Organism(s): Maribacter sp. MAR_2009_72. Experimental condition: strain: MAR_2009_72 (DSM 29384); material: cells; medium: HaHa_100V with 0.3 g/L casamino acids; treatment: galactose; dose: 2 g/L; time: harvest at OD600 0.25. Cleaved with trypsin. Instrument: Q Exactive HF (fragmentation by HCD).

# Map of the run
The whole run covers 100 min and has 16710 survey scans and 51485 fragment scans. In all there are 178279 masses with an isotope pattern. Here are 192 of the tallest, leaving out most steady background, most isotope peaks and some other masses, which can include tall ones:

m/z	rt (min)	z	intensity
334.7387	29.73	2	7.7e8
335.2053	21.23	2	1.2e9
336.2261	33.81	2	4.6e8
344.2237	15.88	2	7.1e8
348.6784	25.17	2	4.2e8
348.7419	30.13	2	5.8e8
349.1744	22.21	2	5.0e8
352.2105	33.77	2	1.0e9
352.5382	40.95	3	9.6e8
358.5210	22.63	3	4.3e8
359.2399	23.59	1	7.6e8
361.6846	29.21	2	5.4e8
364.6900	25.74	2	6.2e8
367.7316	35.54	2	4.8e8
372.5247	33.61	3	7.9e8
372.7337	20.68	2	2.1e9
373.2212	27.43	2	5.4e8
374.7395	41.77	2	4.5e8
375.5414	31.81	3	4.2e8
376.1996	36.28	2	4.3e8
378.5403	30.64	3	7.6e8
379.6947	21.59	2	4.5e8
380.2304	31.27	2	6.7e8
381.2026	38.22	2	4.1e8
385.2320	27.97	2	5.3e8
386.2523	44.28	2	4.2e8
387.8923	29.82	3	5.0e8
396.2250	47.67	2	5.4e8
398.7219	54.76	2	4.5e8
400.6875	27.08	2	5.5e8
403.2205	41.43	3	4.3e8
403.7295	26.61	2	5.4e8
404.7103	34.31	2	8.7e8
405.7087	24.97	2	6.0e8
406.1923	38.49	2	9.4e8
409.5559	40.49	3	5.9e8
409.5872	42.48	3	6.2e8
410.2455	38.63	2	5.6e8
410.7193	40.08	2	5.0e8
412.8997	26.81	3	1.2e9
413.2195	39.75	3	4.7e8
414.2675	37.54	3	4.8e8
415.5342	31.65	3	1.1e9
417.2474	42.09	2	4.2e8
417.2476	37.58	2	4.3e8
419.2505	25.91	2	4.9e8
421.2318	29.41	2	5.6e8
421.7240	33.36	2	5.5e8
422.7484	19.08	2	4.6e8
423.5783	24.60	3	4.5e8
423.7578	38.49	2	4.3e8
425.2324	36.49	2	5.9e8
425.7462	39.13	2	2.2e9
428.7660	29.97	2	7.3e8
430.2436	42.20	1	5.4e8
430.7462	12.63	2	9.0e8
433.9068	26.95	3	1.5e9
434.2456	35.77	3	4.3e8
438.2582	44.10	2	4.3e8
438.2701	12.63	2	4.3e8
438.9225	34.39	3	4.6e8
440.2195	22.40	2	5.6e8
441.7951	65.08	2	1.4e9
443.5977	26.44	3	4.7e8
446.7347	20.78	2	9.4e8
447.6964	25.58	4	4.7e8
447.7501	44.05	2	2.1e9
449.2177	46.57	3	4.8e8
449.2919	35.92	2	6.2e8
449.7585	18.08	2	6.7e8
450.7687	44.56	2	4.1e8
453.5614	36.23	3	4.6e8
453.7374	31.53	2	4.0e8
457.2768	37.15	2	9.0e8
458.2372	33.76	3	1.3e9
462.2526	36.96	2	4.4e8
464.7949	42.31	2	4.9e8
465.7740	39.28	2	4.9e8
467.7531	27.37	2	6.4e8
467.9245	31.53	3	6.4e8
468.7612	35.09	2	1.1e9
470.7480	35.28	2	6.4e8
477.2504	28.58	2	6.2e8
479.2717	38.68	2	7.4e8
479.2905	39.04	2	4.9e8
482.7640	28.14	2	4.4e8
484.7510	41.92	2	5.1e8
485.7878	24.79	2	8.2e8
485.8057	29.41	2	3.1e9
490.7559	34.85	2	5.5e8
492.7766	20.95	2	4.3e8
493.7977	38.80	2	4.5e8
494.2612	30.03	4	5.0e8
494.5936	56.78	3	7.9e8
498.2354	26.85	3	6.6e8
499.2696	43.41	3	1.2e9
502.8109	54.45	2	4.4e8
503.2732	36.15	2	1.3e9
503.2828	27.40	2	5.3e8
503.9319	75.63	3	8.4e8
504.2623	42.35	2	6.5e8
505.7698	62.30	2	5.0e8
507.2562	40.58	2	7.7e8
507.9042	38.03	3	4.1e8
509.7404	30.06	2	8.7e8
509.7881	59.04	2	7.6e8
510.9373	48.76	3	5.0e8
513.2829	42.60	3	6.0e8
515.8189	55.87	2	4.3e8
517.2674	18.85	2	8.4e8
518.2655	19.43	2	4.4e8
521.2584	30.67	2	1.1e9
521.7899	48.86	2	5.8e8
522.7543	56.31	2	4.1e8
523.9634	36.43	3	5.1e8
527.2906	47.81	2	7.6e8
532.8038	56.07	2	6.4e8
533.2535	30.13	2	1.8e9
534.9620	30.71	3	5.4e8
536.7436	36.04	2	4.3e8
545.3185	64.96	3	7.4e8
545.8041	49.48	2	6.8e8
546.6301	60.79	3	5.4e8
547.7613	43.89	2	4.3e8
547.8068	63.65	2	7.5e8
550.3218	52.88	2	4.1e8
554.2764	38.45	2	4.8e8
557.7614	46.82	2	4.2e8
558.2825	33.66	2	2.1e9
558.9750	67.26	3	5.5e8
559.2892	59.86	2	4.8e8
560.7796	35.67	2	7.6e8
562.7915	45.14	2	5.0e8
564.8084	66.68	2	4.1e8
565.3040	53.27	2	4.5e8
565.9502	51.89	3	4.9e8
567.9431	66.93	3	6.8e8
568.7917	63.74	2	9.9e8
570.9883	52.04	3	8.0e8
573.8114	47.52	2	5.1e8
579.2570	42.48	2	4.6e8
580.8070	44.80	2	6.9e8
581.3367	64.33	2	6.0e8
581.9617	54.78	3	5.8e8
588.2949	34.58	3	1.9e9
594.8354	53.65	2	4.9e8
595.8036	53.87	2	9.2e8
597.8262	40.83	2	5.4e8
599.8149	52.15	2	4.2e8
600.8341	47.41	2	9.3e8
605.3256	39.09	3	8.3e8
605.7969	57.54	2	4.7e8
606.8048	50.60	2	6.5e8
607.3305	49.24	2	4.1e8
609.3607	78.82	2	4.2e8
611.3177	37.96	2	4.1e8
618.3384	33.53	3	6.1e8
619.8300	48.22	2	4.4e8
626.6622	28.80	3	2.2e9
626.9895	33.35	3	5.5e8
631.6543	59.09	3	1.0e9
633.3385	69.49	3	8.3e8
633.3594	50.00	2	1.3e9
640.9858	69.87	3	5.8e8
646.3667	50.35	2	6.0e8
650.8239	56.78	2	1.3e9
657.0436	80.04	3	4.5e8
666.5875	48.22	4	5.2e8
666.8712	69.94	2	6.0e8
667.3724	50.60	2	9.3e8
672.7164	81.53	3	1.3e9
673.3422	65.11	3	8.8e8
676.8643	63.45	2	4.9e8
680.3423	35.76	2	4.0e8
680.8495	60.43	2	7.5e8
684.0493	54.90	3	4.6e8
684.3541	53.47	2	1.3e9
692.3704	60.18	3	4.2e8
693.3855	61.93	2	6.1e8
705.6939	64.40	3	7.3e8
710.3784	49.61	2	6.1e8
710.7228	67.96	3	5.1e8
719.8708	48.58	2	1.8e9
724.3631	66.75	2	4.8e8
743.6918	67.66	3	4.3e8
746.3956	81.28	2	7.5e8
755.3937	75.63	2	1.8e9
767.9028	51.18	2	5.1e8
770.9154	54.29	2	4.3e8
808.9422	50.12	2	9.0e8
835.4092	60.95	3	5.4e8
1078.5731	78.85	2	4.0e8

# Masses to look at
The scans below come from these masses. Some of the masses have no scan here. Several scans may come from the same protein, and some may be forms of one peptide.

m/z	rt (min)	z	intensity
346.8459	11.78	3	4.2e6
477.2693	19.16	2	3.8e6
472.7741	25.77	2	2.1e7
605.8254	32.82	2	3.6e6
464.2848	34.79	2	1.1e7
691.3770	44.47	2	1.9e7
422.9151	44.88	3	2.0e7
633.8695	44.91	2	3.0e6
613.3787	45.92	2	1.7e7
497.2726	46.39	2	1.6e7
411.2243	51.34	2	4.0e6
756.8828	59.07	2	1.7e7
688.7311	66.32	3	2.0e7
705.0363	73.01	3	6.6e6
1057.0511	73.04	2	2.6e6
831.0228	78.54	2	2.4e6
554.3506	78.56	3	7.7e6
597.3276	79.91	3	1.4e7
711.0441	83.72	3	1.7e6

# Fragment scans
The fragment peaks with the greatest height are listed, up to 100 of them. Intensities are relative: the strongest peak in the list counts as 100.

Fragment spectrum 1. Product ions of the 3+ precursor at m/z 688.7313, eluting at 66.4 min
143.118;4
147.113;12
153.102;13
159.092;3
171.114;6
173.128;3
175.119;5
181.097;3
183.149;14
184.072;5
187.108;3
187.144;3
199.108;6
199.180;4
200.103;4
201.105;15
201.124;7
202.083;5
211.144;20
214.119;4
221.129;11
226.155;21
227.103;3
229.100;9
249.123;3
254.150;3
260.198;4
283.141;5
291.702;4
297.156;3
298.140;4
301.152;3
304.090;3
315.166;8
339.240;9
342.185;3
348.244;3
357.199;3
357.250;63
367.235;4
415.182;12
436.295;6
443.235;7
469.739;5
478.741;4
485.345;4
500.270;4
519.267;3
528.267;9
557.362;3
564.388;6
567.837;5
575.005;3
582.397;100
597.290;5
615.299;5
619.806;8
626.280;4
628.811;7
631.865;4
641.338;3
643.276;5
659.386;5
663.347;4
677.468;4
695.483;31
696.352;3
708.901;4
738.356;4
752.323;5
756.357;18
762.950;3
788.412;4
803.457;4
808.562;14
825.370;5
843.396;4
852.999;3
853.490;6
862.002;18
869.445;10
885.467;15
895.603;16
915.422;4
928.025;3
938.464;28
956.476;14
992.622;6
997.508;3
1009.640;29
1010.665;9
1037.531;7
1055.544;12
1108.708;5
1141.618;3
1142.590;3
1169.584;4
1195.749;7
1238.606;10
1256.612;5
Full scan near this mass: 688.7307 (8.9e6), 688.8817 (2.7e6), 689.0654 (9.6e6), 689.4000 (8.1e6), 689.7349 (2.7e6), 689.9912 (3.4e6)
Ions assigned:
147.113: y(1)
171.114: int(PT-CO)
173.128: int(LS-CO)
181.097: int(PT-H2O)
183.149: a(2)
184.072: int(NS-H2O)
187.108: int(SV)
199.108: int(PT)
201.105: int(PM-CO)
201.124: int(LS)
202.083: int(NS)
211.144: b(2)
214.119: int(VN)
226.155: int(PK)
229.100: int(PM)
260.198: y(2)
283.141: int(SVN-H2O)
291.702: y(5) 2+
297.156: int(NSL-H2O)
301.152: int(SVN)
315.166: int(NSL)
339.240: y(3)-H2O
342.185: b(3)
348.244: y(6) 2+
357.250: y(3)
415.182: int(PTTD)
436.295: int(IPKP)
485.345: y(4)
528.267: int(PTTDL)
575.005: y(16) 3+
582.397: y(5)
615.299: int(PTTDLS)
641.338: b(6)
643.276: int(PMPTTD)
695.483: y(6)
738.356: b(7)-H2O
756.357: b(7)
762.950: y(14) 2+
808.562: y(7)
852.999: y(16)-H2O 2+
853.490: y(16)-NH3 2+
862.002: y(16) 2+
869.445: b(8)
895.603: y(8)
938.464: b(9)-H2O
956.476: b(9)
992.622: y(9)-NH3
1009.640: y(9)
1037.531: b(10)-H2O
1055.544: b(10)
1108.708: y(10)
1169.584: b(11)
1195.749: y(11)
1238.606: b(12)-H2O
1256.612: b(12)
Match: IPMPTTDLSVNSLIPKPLK
Confidence: 95%

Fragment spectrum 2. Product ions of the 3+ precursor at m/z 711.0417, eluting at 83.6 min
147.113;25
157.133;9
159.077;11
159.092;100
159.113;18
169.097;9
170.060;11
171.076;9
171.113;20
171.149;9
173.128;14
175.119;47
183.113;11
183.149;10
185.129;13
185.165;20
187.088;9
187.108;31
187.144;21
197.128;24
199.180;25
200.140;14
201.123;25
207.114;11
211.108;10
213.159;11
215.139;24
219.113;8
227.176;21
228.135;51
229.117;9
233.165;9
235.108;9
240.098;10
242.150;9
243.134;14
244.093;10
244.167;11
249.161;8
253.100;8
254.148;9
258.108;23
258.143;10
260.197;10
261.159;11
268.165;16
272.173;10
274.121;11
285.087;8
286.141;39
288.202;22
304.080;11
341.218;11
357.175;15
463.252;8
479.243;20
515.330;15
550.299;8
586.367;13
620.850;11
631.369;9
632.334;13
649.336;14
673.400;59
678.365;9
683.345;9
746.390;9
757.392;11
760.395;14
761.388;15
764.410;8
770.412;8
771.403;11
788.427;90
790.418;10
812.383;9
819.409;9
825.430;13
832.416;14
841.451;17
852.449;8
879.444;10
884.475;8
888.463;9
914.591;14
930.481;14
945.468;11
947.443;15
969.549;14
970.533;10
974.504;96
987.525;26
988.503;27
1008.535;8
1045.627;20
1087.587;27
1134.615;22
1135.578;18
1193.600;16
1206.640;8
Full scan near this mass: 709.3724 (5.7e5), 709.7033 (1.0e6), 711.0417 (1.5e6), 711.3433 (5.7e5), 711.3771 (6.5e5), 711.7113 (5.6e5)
Ions assigned:
159.092: imm. W
175.119: y(1)
200.140: a(2)
211.108: b(2)-NH3
228.135: b(2)
288.202: y(2)
341.218: b(3)
479.243: y(8)-NH3 2+
515.330: y(4)
586.367: y(5)
673.400: y(6)
770.412: y(7)-H2O
771.403: y(7)-NH3
788.427: y(7)
852.449: y(14) 2+
974.504: y(8)
1087.587: y(9)
Match: LNLSTLESWLWDSANILR
Confidence: 99%
From: site-specific DNA-methyltransferase (adenine-specific) (V1I91_02495, A0ABU7IQ28, Maribacter cobaltidurans)

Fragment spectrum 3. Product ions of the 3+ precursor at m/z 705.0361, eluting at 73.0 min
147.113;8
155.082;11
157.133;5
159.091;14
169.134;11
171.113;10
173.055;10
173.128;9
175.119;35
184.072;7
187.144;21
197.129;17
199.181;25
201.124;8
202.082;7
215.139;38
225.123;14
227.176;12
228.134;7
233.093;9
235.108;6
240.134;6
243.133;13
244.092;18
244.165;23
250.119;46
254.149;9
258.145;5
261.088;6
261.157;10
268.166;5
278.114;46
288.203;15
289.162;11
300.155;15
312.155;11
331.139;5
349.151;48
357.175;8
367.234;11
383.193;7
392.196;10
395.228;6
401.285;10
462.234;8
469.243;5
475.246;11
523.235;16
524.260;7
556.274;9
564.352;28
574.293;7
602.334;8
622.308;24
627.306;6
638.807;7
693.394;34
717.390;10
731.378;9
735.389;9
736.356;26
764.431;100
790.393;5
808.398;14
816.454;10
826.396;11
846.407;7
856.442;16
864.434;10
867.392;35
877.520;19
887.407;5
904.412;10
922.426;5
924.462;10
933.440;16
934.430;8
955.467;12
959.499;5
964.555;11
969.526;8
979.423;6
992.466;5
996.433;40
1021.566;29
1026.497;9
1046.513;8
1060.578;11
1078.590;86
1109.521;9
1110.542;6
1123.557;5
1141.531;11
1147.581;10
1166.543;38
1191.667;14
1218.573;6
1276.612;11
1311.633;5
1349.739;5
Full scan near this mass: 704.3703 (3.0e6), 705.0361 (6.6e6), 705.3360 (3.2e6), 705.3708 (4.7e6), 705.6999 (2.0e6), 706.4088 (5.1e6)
Ions assigned:
175.119: y(1)
184.072: int(SGG-H2O)
202.082: int(SGG)
228.134: int(LGG)
240.134: int(LSG-H2O)
250.119: a(2)
258.145: int(LSG)
261.088: b(2)-NH3
278.114: b(2)
288.203: y(2)
331.139: b(3)-H2O
349.151: b(3)
401.285: y(3)
462.234: b(4)
564.352: y(4)
693.394: y(5)
717.390: y(14)-NH3 2+
764.431: y(6)
877.520: y(7)
904.412: b(10)-H2O
922.426: b(10)
964.555: y(8)
1021.566: y(9)
1060.578: y(10)-H2O
1078.590: y(10)
1191.667: y(11)
1218.573: b(14)-H2O
1349.739: y(13)
Match: NYALSGGTGTLGGSIAEYLIR
Confidence: 99%
Likely co-fragmented peptide: ELGLEMNFWNR, charge 2, m/z 704.84; its peaks: b(2) 243.133, y(2) 289.162, b(3) 300.155, y(4) 622.308, y(5) 736.356, y(6) 867.392, b(8) 934.430, y(7) 996.433, y(8) 1109.521, y(9) 1166.543

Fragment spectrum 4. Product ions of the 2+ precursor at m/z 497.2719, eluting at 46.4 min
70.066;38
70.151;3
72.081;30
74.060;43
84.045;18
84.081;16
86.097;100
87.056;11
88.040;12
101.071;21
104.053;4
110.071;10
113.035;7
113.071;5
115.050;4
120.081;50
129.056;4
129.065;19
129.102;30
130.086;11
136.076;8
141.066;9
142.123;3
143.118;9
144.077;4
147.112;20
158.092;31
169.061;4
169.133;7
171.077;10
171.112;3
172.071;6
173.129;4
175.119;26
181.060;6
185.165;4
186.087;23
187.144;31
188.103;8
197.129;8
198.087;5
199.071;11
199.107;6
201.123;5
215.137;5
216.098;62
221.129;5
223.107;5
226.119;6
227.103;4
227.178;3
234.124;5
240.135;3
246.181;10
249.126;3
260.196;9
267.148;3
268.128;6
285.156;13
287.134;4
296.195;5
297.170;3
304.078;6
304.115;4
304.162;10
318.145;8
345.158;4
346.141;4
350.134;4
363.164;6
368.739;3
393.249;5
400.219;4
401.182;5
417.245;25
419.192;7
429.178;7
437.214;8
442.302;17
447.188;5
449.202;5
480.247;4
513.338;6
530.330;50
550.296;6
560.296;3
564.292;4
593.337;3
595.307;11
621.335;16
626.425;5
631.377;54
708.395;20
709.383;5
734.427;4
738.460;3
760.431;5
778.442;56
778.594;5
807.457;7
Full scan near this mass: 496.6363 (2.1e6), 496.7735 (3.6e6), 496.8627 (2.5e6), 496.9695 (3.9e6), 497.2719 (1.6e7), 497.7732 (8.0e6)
Ions assigned:
74.060: a(1)
84.045: imm. E-H2O
86.097: imm. L/I
87.056: imm. N
120.081: imm. F
158.092: y(1)-NH3
175.119: y(1)
187.144: int(TL-CO)
188.103: a(2)
197.129: int(TL-H2O)
198.087: b(2)-H2O
199.071: b(2)-NH3
215.137: int(TL)
216.098: b(2)
287.134: y(2)-NH3
304.162: y(2)
345.158: b(3)-H2O
346.141: b(3)-NH3
363.164: b(3)
400.219: y(3)-NH3
417.245: y(3)
447.188: b(4)-NH3
530.330: y(4)
631.377: y(5)
760.431: y(6)-H2O
778.442: y(6)
Match: TNFTLLER
Confidence: 99%
Likely co-fragmented peptide: VAHEIALQLAPVVK, charge 3, m/z 496.64; its peaks: y(1) 147.112, b(2) 171.112, y(2) 246.181, b(4) 437.214, y(4) 442.302, y(5) 513.338, b(5) 550.296, b(6) 621.335, y(6) 626.425

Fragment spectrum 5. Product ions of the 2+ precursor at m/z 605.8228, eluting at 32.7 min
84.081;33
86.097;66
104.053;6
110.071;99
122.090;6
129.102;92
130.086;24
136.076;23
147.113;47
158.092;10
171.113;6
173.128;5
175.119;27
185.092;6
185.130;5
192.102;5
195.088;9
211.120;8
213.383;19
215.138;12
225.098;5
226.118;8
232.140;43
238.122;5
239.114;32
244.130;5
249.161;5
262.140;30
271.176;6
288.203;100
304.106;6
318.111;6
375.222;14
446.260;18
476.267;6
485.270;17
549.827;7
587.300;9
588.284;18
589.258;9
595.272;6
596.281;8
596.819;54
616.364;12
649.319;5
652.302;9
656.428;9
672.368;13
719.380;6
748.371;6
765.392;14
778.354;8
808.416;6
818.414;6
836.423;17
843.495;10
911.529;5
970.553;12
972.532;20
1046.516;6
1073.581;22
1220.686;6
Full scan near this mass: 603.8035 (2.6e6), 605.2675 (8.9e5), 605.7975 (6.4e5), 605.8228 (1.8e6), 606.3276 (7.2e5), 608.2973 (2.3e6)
Ions assigned:
84.081: imm. K-NH3
86.097: imm. L/I
110.071: imm. H
129.102: y(1)-H2O
130.086: y(1)-NH3
147.113: y(1)
171.113: int(IG)
185.130: int(IA)
211.120: a(2)
239.114: b(2)
244.130: y(2)-H2O
262.140: y(2)
375.222: y(3)
446.260: y(4)
596.819: precursor-H2O 2+
616.364: y(6)
652.302: b(6)
765.392: b(7)
818.414: b(8)-H2O
836.423: b(8)
843.495: y(8)
972.532: y(9)
1046.516: b(10)-H2O
1073.581: y(10)
Match: HTENIGIALDK
Confidence: 99%
From: site-specific DNA-methyltransferase (adenine-specific) (V1I91_02495, A0ABU7IQ28, Maribacter cobaltidurans)

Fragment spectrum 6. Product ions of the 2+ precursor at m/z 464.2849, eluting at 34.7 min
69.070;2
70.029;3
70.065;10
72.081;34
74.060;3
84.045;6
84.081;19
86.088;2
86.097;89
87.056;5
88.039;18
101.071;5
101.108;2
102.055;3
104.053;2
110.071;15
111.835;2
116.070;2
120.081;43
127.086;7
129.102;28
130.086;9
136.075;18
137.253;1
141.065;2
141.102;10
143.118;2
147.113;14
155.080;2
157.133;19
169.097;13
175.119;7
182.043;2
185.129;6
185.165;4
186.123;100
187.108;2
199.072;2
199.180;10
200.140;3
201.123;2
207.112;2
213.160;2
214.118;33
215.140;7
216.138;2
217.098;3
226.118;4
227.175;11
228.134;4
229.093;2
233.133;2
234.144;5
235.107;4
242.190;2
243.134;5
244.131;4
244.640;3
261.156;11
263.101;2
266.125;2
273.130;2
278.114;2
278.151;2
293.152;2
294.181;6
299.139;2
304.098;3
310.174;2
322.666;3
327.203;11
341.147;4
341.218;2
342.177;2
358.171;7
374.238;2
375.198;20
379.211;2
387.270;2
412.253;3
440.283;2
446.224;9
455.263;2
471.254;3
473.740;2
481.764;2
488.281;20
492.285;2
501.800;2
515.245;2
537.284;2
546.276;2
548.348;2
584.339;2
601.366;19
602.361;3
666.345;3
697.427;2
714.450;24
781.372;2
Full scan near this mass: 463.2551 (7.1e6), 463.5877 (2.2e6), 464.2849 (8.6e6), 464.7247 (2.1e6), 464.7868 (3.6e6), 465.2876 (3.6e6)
Ions assigned:
72.081: imm. V
84.081: imm. K-NH3
86.097: imm. L/I
87.056: a(1)
101.108: imm. K
129.102: y(1)-H2O
130.086: y(1)-NH3
147.113: y(1)
185.165: int(VL-CO)
186.123: a(2)
199.180: int(LL-CO)
200.140: int(IN-CO)
213.160: int(VL)
214.118: b(2)
227.175: int(LL)
228.134: int(IN)
229.093: int(NN)
244.131: y(2)-NH3
261.156: y(2)
310.174: b(3)-NH3
327.203: b(3)
341.218: int(LIN)
342.177: int(INN)
358.171: y(3)-NH3
375.198: y(3)
440.283: b(4)
455.263: int(LINN)
471.254: y(4)-NH3
488.281: y(4)
584.339: y(5)-NH3
601.366: y(5)
697.427: y(6)-NH3
714.450: y(6)
Match: NVLLINNK
Confidence: 99%

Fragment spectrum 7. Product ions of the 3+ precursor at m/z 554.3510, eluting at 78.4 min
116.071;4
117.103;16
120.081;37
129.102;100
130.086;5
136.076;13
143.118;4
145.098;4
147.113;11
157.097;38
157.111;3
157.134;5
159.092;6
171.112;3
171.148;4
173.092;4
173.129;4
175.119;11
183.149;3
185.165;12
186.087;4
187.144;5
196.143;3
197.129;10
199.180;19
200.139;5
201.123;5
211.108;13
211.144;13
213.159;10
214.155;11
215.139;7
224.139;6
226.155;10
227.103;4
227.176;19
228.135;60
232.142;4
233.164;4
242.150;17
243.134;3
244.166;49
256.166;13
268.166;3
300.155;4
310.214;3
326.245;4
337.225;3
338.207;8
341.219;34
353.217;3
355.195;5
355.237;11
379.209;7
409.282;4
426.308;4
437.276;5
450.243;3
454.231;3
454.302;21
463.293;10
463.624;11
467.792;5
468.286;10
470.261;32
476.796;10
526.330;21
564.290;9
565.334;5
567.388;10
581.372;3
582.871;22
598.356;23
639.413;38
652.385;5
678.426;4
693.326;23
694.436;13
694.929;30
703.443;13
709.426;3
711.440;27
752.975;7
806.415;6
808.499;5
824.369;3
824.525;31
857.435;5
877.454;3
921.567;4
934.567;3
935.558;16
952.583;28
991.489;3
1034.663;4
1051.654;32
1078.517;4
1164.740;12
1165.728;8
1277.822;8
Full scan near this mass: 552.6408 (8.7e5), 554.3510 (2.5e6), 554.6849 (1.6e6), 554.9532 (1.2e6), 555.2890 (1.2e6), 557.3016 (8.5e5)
Ions assigned:
129.102: a(2)
130.086: y(1)-NH3
147.113: y(1)
157.097: b(2)
185.165: int(IV-CO)
199.180: int(LI-CO)
200.139: int(VQ-CO)
213.159: int(IV)
214.155: int(QL-CO)
226.155: y(2)-H2O
227.103: int(PE)
227.176: int(LI)
228.135: int(VQ)
242.150: int(QL)
244.166: y(2)
256.166: b(3)
326.245: int(LIV)
341.219: int(VQL)
355.195: y(3)-H2O
355.237: int(QLI)
454.302: int(VQLI)
467.792: y(8)-H2O 2+
468.286: y(8)-NH3 2+
470.261: y(4)
476.796: y(8) 2+
526.330: y(9) 2+
582.871: y(10) 2+
598.356: y(5)
639.413: y(11) 2+
694.436: y(12)-H2O 2+
694.929: y(12)-NH3 2+
703.443: y(12) 2+
711.440: y(6)
752.975: y(13) 2+
824.525: y(7)
934.567: y(8)-H2O
935.558: y(8)-NH3
952.583: y(8)
1051.654: y(9)
1164.740: y(10)
1277.822: y(11)
Match: GVVQLIVQLIKPEPK
Confidence: 99%
From: site-specific DNA-methyltransferase (adenine-specific) (V1I91_02495, A0ABU7IQ28, Maribacter cobaltidurans)

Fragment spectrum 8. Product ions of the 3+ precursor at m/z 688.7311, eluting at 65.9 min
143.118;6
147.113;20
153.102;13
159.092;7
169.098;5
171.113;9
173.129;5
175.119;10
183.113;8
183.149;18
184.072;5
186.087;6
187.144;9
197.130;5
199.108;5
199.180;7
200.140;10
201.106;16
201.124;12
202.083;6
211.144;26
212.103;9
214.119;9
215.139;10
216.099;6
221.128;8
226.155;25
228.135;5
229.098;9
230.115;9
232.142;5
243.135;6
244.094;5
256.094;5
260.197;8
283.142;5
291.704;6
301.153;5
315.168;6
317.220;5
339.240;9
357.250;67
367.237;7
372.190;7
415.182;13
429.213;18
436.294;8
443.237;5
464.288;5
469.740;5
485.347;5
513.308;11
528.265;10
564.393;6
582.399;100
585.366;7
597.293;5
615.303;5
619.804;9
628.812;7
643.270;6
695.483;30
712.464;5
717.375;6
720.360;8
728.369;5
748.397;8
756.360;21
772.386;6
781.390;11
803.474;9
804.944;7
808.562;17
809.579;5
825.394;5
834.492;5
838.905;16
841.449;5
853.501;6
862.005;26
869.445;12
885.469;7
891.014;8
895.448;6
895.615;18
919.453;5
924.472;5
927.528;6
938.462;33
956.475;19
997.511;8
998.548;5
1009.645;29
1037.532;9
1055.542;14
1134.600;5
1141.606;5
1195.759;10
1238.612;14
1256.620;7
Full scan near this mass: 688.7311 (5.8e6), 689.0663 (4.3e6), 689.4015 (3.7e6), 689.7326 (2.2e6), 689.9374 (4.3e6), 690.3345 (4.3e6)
The same precursor as scan 1. Shared peaks include that scan's y(3), y(4), y(5), y(5) 2+, y(6), y(7), y(9) and y(16) 2+.
Ions assigned:
147.113: y(1)
171.113: int(PT-CO)
173.129: int(LS-CO)
183.113: int(LS-H2O)
183.149: a(2)
184.072: int(NS-H2O)
199.108: int(PT)
201.124: int(LS)
202.083: int(NS)
211.144: b(2)
214.119: int(VN)
226.155: int(PK)
260.197: y(2)
283.142: int(SVN-H2O)
291.704: y(5) 2+
301.153: int(SVN)
315.168: int(NSL)
339.240: y(3)-H2O
357.250: y(3)
415.182: int(PTTD)
436.294: int(IPKP)
485.347: y(4)
528.265: int(PTTDL)
582.399: y(5)
615.303: int(PTTDLS)
695.483: y(6)
728.369: a(7)
756.360: b(7)
808.562: y(7)
841.449: a(8)
862.005: y(16) 2+
869.445: b(8)
927.528: y(17) 2+
938.462: b(9)-H2O
956.475: b(9)
1009.645: y(9)
1037.532: b(10)-H2O
1055.542: b(10)
1238.612: b(12)-H2O
1256.620: b(12)
Match: IPMPTTDLSVNSLIPKPLK
Confidence: 99%

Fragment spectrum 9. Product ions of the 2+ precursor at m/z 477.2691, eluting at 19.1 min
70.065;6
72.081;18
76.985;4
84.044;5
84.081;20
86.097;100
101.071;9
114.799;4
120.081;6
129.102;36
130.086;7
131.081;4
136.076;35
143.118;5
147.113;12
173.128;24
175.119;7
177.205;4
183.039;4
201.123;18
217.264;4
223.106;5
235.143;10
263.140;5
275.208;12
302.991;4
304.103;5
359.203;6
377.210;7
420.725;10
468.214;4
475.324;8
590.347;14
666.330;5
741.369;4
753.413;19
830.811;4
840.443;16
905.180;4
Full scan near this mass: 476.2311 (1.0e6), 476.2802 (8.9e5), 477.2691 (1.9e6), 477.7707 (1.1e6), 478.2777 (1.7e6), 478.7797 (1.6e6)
Ions assigned:
72.081: imm. V
84.081: imm. K-NH3
86.097: imm. L/I
129.102: y(1)-H2O
130.086: y(1)-NH3
136.076: imm. Y
147.113: y(1)
173.128: a(2)
201.123: b(2)
275.208: y(2)
377.210: y(6) 2+
420.725: y(7) 2+
475.324: y(4)
590.347: y(5)
753.413: y(6)
840.443: y(7)
Match: LSYDTVKK
Confidence: 99%

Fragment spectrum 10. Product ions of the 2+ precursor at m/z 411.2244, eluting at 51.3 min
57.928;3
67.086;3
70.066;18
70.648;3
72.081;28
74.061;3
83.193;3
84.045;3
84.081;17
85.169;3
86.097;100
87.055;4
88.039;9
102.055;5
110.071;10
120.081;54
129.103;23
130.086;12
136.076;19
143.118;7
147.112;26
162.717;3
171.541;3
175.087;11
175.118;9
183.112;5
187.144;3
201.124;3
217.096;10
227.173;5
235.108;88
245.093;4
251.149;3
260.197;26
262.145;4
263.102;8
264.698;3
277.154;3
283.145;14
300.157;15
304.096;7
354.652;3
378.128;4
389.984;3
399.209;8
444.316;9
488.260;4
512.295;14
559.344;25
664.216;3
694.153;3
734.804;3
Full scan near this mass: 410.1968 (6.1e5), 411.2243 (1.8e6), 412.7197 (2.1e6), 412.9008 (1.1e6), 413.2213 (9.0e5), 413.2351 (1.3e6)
Ions assigned:
84.081: imm. K-NH3
86.097: imm. L/I
88.039: a(1)
120.081: imm. F
129.103: y(1)-H2O
130.086: y(1)-NH3
147.112: y(1)
227.173: int(II)
235.108: a(2)
245.093: b(2)-H2O
260.197: y(2)
263.102: b(2)
300.157: int(DAI)
378.128: b(3)
444.316: y(4)
559.344: y(5)
Match: DFDAIIK
Confidence: 30%

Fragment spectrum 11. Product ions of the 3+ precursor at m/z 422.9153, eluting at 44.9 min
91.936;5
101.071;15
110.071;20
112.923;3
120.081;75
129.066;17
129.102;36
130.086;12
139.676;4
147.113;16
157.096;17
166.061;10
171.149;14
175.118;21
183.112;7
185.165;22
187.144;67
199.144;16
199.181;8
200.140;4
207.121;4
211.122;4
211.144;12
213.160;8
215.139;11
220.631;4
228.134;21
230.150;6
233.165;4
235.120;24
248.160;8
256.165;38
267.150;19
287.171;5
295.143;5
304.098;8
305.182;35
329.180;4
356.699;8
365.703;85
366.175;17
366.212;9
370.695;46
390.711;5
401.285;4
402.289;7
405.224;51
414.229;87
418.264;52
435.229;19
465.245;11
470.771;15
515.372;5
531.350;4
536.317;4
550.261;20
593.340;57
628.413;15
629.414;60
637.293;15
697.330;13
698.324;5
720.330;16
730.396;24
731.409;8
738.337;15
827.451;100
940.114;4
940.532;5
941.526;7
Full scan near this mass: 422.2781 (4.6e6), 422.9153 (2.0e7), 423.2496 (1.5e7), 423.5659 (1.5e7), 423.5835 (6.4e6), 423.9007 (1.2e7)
Ions assigned:
101.071: a(2)
110.071: imm. H
120.081: imm. F
129.066: b(2)
129.102: int(GV-CO)
157.096: int(GV)
171.149: int(VV-CO)
175.118: y(1)
185.165: int(VL-CO)
187.144: int(TL-CO)
199.144: int(VV)
200.140: a(3)
207.121: int(PH-CO)
211.144: int(LP)
213.160: int(VL)
215.139: int(TL)
228.134: b(3)
235.120: int(PH)
256.165: int(GVV)
356.699: y(6)-H2O 2+
365.703: y(6) 2+
366.212: b(8) 2+
405.224: y(7)-H2O 2+
414.229: y(7) 2+
470.771: y(8) 2+
536.317: y(4)
593.340: y(5)
730.396: y(6)
827.451: y(7)
940.532: y(8)
Match: AGVVLPHGTLFR
Confidence: 99%
From: site-specific DNA-methyltransferase (adenine-specific) (V1I91_02495, A0ABU7IQ28, Maribacter cobaltidurans)
Likely co-fragmented peptide: DIHVGDTIIGTK, charge 3, m/z 423.57; its peaks: y(1) 147.113, y(2) 248.160, y(3) 305.182, b(3) 366.175, y(4) 418.264, b(4) 465.245, y(5) 531.350, b(6) 637.293, b(7) 738.337

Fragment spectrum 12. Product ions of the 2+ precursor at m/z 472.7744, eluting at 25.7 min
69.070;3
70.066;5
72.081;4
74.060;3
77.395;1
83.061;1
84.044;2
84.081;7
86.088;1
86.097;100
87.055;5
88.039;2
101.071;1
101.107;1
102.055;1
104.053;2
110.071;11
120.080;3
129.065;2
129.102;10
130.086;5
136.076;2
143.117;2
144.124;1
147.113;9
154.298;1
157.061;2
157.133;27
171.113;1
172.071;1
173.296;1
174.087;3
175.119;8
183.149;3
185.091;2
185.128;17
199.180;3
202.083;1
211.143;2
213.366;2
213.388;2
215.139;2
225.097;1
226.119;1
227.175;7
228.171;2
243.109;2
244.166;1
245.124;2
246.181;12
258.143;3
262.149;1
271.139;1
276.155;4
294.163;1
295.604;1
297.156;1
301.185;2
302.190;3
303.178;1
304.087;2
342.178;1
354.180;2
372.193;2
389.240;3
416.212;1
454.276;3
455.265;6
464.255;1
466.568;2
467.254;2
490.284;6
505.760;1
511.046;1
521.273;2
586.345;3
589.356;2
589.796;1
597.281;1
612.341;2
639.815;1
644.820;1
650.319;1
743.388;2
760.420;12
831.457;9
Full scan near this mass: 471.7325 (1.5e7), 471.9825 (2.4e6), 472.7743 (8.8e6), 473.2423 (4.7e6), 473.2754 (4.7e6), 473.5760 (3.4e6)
Ions assigned:
72.081: imm. V
74.060: imm. T
84.044: imm. E-H2O
84.081: imm. K-NH3
86.097: imm. L/I
87.055: imm. N
101.071: int(AG-CO)
101.107: imm. K
102.055: imm. E
129.065: int(AG)
129.102: y(1)-H2O
130.086: y(1)-NH3
147.113: y(1)
157.133: a(2)
172.071: int(GN)
185.128: b(2)
215.139: int(TL)
243.109: int(AGN)
258.143: y(2)-H2O
271.139: int(GNV)
276.155: y(2)
342.178: int(AGNV)
389.240: y(3)
455.265: b(5)
490.284: y(4)
589.356: y(5)
743.388: y(7)-NH3
760.420: y(7)
831.457: y(8)
Match: IAGNVTLEK
Confidence: 99%

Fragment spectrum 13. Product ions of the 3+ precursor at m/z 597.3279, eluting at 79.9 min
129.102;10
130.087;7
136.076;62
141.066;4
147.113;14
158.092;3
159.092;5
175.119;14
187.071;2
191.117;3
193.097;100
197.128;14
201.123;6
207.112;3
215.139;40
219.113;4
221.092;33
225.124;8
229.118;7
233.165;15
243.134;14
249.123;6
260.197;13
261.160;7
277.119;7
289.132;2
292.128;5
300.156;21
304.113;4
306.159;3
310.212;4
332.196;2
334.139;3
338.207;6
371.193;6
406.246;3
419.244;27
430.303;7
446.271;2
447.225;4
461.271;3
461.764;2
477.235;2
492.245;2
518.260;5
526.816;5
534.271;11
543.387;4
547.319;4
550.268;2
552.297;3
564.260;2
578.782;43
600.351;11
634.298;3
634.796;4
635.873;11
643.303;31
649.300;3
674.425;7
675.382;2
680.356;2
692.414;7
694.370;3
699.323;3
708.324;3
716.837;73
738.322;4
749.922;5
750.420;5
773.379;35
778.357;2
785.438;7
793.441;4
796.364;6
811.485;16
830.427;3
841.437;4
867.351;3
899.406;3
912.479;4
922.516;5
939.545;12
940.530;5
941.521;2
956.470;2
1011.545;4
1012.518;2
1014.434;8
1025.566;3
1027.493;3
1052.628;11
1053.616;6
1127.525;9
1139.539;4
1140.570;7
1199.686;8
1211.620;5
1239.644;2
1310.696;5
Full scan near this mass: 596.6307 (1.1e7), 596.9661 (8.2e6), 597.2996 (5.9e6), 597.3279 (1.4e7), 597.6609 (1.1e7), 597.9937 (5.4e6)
Ions assigned:
129.102: y(1)-H2O
130.087: y(1)-NH3
136.076: imm. Y
147.113: y(1)
193.097: a(2)
221.092: b(2)
260.197: y(2)
292.128: b(3)
300.156: int(ADL)
332.196: int(LAF)
371.193: int(ADLA)
406.246: y(7) 2+
430.303: y(4)
447.225: int(DLAF)
461.764: y(8)-NH3 2+
526.816: y(9) 2+
543.387: y(5)
550.268: b(10)-NH3 2+
600.351: y(10) 2+
635.873: y(11) 2+
674.425: y(6)
692.414: y(12) 2+
749.922: y(13) 2+
750.420: y(13) 2+ iso1
785.438: y(14) 2+
811.485: y(7)
922.516: y(8)-NH3
939.545: y(8)
1052.628: y(9)
1199.686: y(10)
Match: GYADLAFLQHMIAVLK
Confidence: 99%
From: site-specific DNA-methyltransferase (adenine-specific) (V1I91_02495, A0ABU7IQ28, Maribacter cobaltidurans)
Likely co-fragmented peptide: ELIFEGFRFDDLMR, charge 3, m/z 596.63; its peaks: y(1) 175.119, b(2) 243.134, y(2) 306.159, y(3) 419.244, y(4) 534.271, y(5) 649.300, y(6) 796.364

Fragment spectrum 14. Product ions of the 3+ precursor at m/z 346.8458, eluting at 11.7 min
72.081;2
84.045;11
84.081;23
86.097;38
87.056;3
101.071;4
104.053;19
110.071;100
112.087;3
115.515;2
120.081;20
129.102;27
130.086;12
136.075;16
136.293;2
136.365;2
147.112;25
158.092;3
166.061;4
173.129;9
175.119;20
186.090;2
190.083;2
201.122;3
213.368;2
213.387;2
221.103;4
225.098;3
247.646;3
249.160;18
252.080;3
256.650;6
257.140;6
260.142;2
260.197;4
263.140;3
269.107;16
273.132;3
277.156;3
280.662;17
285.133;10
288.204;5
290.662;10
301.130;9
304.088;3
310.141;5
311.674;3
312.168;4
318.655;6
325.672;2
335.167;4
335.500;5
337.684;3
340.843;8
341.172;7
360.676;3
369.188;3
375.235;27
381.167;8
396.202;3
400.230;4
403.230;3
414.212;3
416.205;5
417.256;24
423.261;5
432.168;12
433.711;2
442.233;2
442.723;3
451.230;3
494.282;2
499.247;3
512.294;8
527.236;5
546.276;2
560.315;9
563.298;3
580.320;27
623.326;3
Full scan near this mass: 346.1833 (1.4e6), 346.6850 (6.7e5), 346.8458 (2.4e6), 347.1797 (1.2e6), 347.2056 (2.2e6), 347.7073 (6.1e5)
Ions assigned:
84.045: imm. Q-NH3
86.097: imm. L/I
87.056: imm. N
101.071: imm. Q
110.071: imm. H
112.087: imm. R-NH3
120.081: imm. F
158.092: y(1)-NH3
173.129: int(SL-CO)
175.119: y(1)
201.122: int(SL)
225.098: int(HS)
247.646: y(4)-H2O 2+
256.650: y(4) 2+
257.140: a(2)
285.133: b(2)
288.204: y(2)
311.674: y(5)-H2O 2+
312.168: y(5)-NH3 2+
340.843: precursor-H2O 3+
341.172: precursor-NH3 3+
369.188: y(6)-NH3 2+
375.235: y(3)
381.167: b(3)-H2O
442.233: y(7)-H2O 2+
442.723: y(7)-NH3 2+
451.230: y(7) 2+
494.282: y(4)-H2O
512.294: y(4)
527.236: b(4)
623.326: y(5)-NH3
Match: HFNQHSLR
Confidence: 99%
From: site-specific DNA-methyltransferase (adenine-specific) (V1I91_02495, A0ABU7IQ28, Maribacter cobaltidurans)

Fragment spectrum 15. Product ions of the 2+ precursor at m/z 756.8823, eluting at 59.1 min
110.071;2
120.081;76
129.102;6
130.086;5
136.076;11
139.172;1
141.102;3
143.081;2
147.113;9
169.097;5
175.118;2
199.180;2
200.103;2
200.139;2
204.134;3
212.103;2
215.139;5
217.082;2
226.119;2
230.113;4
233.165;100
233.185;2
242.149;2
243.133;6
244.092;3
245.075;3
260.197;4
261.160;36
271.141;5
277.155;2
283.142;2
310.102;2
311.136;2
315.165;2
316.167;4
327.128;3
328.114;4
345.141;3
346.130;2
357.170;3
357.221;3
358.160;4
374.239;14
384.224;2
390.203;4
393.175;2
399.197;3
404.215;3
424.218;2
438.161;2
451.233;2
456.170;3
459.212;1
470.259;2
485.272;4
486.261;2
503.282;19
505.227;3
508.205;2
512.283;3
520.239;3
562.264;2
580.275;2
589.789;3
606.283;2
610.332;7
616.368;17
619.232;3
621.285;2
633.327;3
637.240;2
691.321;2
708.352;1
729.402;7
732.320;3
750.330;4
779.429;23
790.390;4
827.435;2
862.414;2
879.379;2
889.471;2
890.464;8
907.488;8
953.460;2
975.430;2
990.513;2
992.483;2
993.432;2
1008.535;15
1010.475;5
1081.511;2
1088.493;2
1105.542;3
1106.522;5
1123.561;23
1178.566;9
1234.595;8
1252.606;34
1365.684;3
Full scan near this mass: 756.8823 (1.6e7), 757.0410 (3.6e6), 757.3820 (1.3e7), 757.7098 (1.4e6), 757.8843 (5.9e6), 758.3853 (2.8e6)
Ions assigned:
120.081: imm. F
129.102: y(1)-H2O
130.086: y(1)-NH3
136.076: imm. Y
147.113: y(1)
212.103: int(TQ-H2O)
215.139: int(LE-CO)
217.082: int(DT)
230.113: int(TQ)
233.165: a(2)
243.133: int(LE)
244.092: int(EN)
245.075: int(ED)
260.197: y(2)
261.160: b(2)
277.155: int(YL)
327.128: int(DTQ-H2O)
345.141: int(DTQ)
358.160: int(LED)
374.239: y(3)
390.203: b(3)
393.175: int(TQY)
459.212: int(LEDT)
470.259: int(LENI)
485.272: y(4)-H2O
486.261: y(4)-NH3
503.282: y(4)
505.227: b(4)
508.205: int(DTQY)
520.239: int(YLEN)
606.283: b(5)
616.368: y(5)
779.429: y(6)
889.471: y(7)-H2O
890.464: y(7)-NH3
907.488: y(7)
1008.535: y(8)
1010.475: b(8)
1105.542: y(9)-H2O
1123.561: y(9)
1234.595: y(10)-H2O
1252.606: y(10)
1365.684: y(11)
Match: FLEDTQYLENIK
Confidence: 99%

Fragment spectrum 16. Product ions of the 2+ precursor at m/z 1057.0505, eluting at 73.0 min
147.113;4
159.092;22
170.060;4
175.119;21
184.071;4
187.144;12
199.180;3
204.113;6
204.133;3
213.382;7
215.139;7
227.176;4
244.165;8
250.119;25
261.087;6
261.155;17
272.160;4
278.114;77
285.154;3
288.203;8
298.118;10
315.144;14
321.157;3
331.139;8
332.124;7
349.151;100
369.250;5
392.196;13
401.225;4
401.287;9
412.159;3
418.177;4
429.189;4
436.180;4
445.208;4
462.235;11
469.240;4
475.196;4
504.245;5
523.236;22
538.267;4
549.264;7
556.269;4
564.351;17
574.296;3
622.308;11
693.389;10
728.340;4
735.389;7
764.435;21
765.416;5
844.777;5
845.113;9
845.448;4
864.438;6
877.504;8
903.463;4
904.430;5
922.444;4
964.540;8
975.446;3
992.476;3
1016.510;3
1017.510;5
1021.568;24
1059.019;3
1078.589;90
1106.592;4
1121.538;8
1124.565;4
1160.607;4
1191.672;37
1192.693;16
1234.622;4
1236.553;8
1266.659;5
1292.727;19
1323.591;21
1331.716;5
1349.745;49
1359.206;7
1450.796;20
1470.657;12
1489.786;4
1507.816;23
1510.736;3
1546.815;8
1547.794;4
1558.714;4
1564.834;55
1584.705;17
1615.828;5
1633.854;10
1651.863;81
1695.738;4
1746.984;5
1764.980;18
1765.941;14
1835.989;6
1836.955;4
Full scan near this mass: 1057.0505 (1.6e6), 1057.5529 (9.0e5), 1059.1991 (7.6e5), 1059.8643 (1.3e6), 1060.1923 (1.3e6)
The same neutral mass as scan 3, at another charge and at about the same time. Shared peaks include scan 3's y(4), y(5), y(6), y(8), y(9), y(10), y(11) and y(13).
Ions assigned:
175.119: y(1)
187.144: int(TL-CO)
199.180: int(LI-CO)
215.139: int(TL)
227.176: int(LI)
250.119: a(2)
261.087: b(2)-NH3
272.160: int(ALS)
278.114: b(2)
288.203: y(2)
321.157: a(3)
331.139: b(3)-H2O
332.124: b(3)-NH3
349.151: b(3)
401.287: y(3)
445.208: b(4)-NH3
462.235: b(4)
549.264: b(5)
564.351: y(4)
693.389: y(5)
764.435: y(6)
964.540: y(8)
1017.510: b(11)-H2O
1021.568: y(9)
1078.589: y(10)
1191.672: y(11)
1292.727: y(12)
1349.745: y(13)
1450.796: y(14)
1507.816: y(15)
1546.815: y(16)-H2O
1547.794: y(16)-NH3
1564.834: y(16)
1633.854: y(17)-H2O
1651.863: y(17)
1835.989: y(19)
Match: NYALSGGTGTLGGSIAEYLIR
Confidence: 99%

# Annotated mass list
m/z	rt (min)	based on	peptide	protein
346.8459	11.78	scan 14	HFNQHSLR	site-specific DNA-methyltransferase (adenine-specific) (A0ABU7IQ28)
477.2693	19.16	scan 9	LSYDTVKK	-
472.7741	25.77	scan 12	IAGNVTLEK	-
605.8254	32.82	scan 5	HTENIGIALDK	site-specific DNA-methyltransferase (adenine-specific) (A0ABU7IQ28)
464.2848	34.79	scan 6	NVLLINNK	-
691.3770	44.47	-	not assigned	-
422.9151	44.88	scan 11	AGVVLPHGTLFR	site-specific DNA-methyltransferase (adenine-specific) (A0ABU7IQ28)
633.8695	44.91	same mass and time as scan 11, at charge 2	AGVVLPHGTLFR	site-specific DNA-methyltransferase (adenine-specific) (A0ABU7IQ28)
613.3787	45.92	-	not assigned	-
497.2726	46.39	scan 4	TNFTLLER	-
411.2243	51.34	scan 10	DFDAIIK (only a guess)	-
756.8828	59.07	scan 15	FLEDTQYLENIK	-
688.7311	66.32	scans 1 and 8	IPMPTTDLSVNSLIPKPLK	-
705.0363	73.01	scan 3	NYALSGGTGTLGGSIAEYLIR	-
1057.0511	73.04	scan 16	NYALSGGTGTLGGSIAEYLIR	-
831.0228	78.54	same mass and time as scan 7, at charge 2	GVVQLIVQLIKPEPK	site-specific DNA-methyltransferase (adenine-specific) (A0ABU7IQ28)
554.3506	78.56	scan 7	GVVQLIVQLIKPEPK	site-specific DNA-methyltransferase (adenine-specific) (A0ABU7IQ28)
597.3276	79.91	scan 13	GYADLAFLQHMIAVLK	site-specific DNA-methyltransferase (adenine-specific) (A0ABU7IQ28)
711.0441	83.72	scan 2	LNLSTLESWLWDSANILR	site-specific DNA-methyltransferase (adenine-specific) (A0ABU7IQ28)

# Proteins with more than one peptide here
- Scans 2, 5, 7, 11, 13 and 14: 6 peptides of site-specific DNA-methyltransferase (adenine-specific) (V1I91_02495, A0ABU7IQ28, Maribacter cobaltidurans). These scans cover residues 6-23, 86-96, 134-141, 178-192, 335-350 and 355-366 of its 520 residues.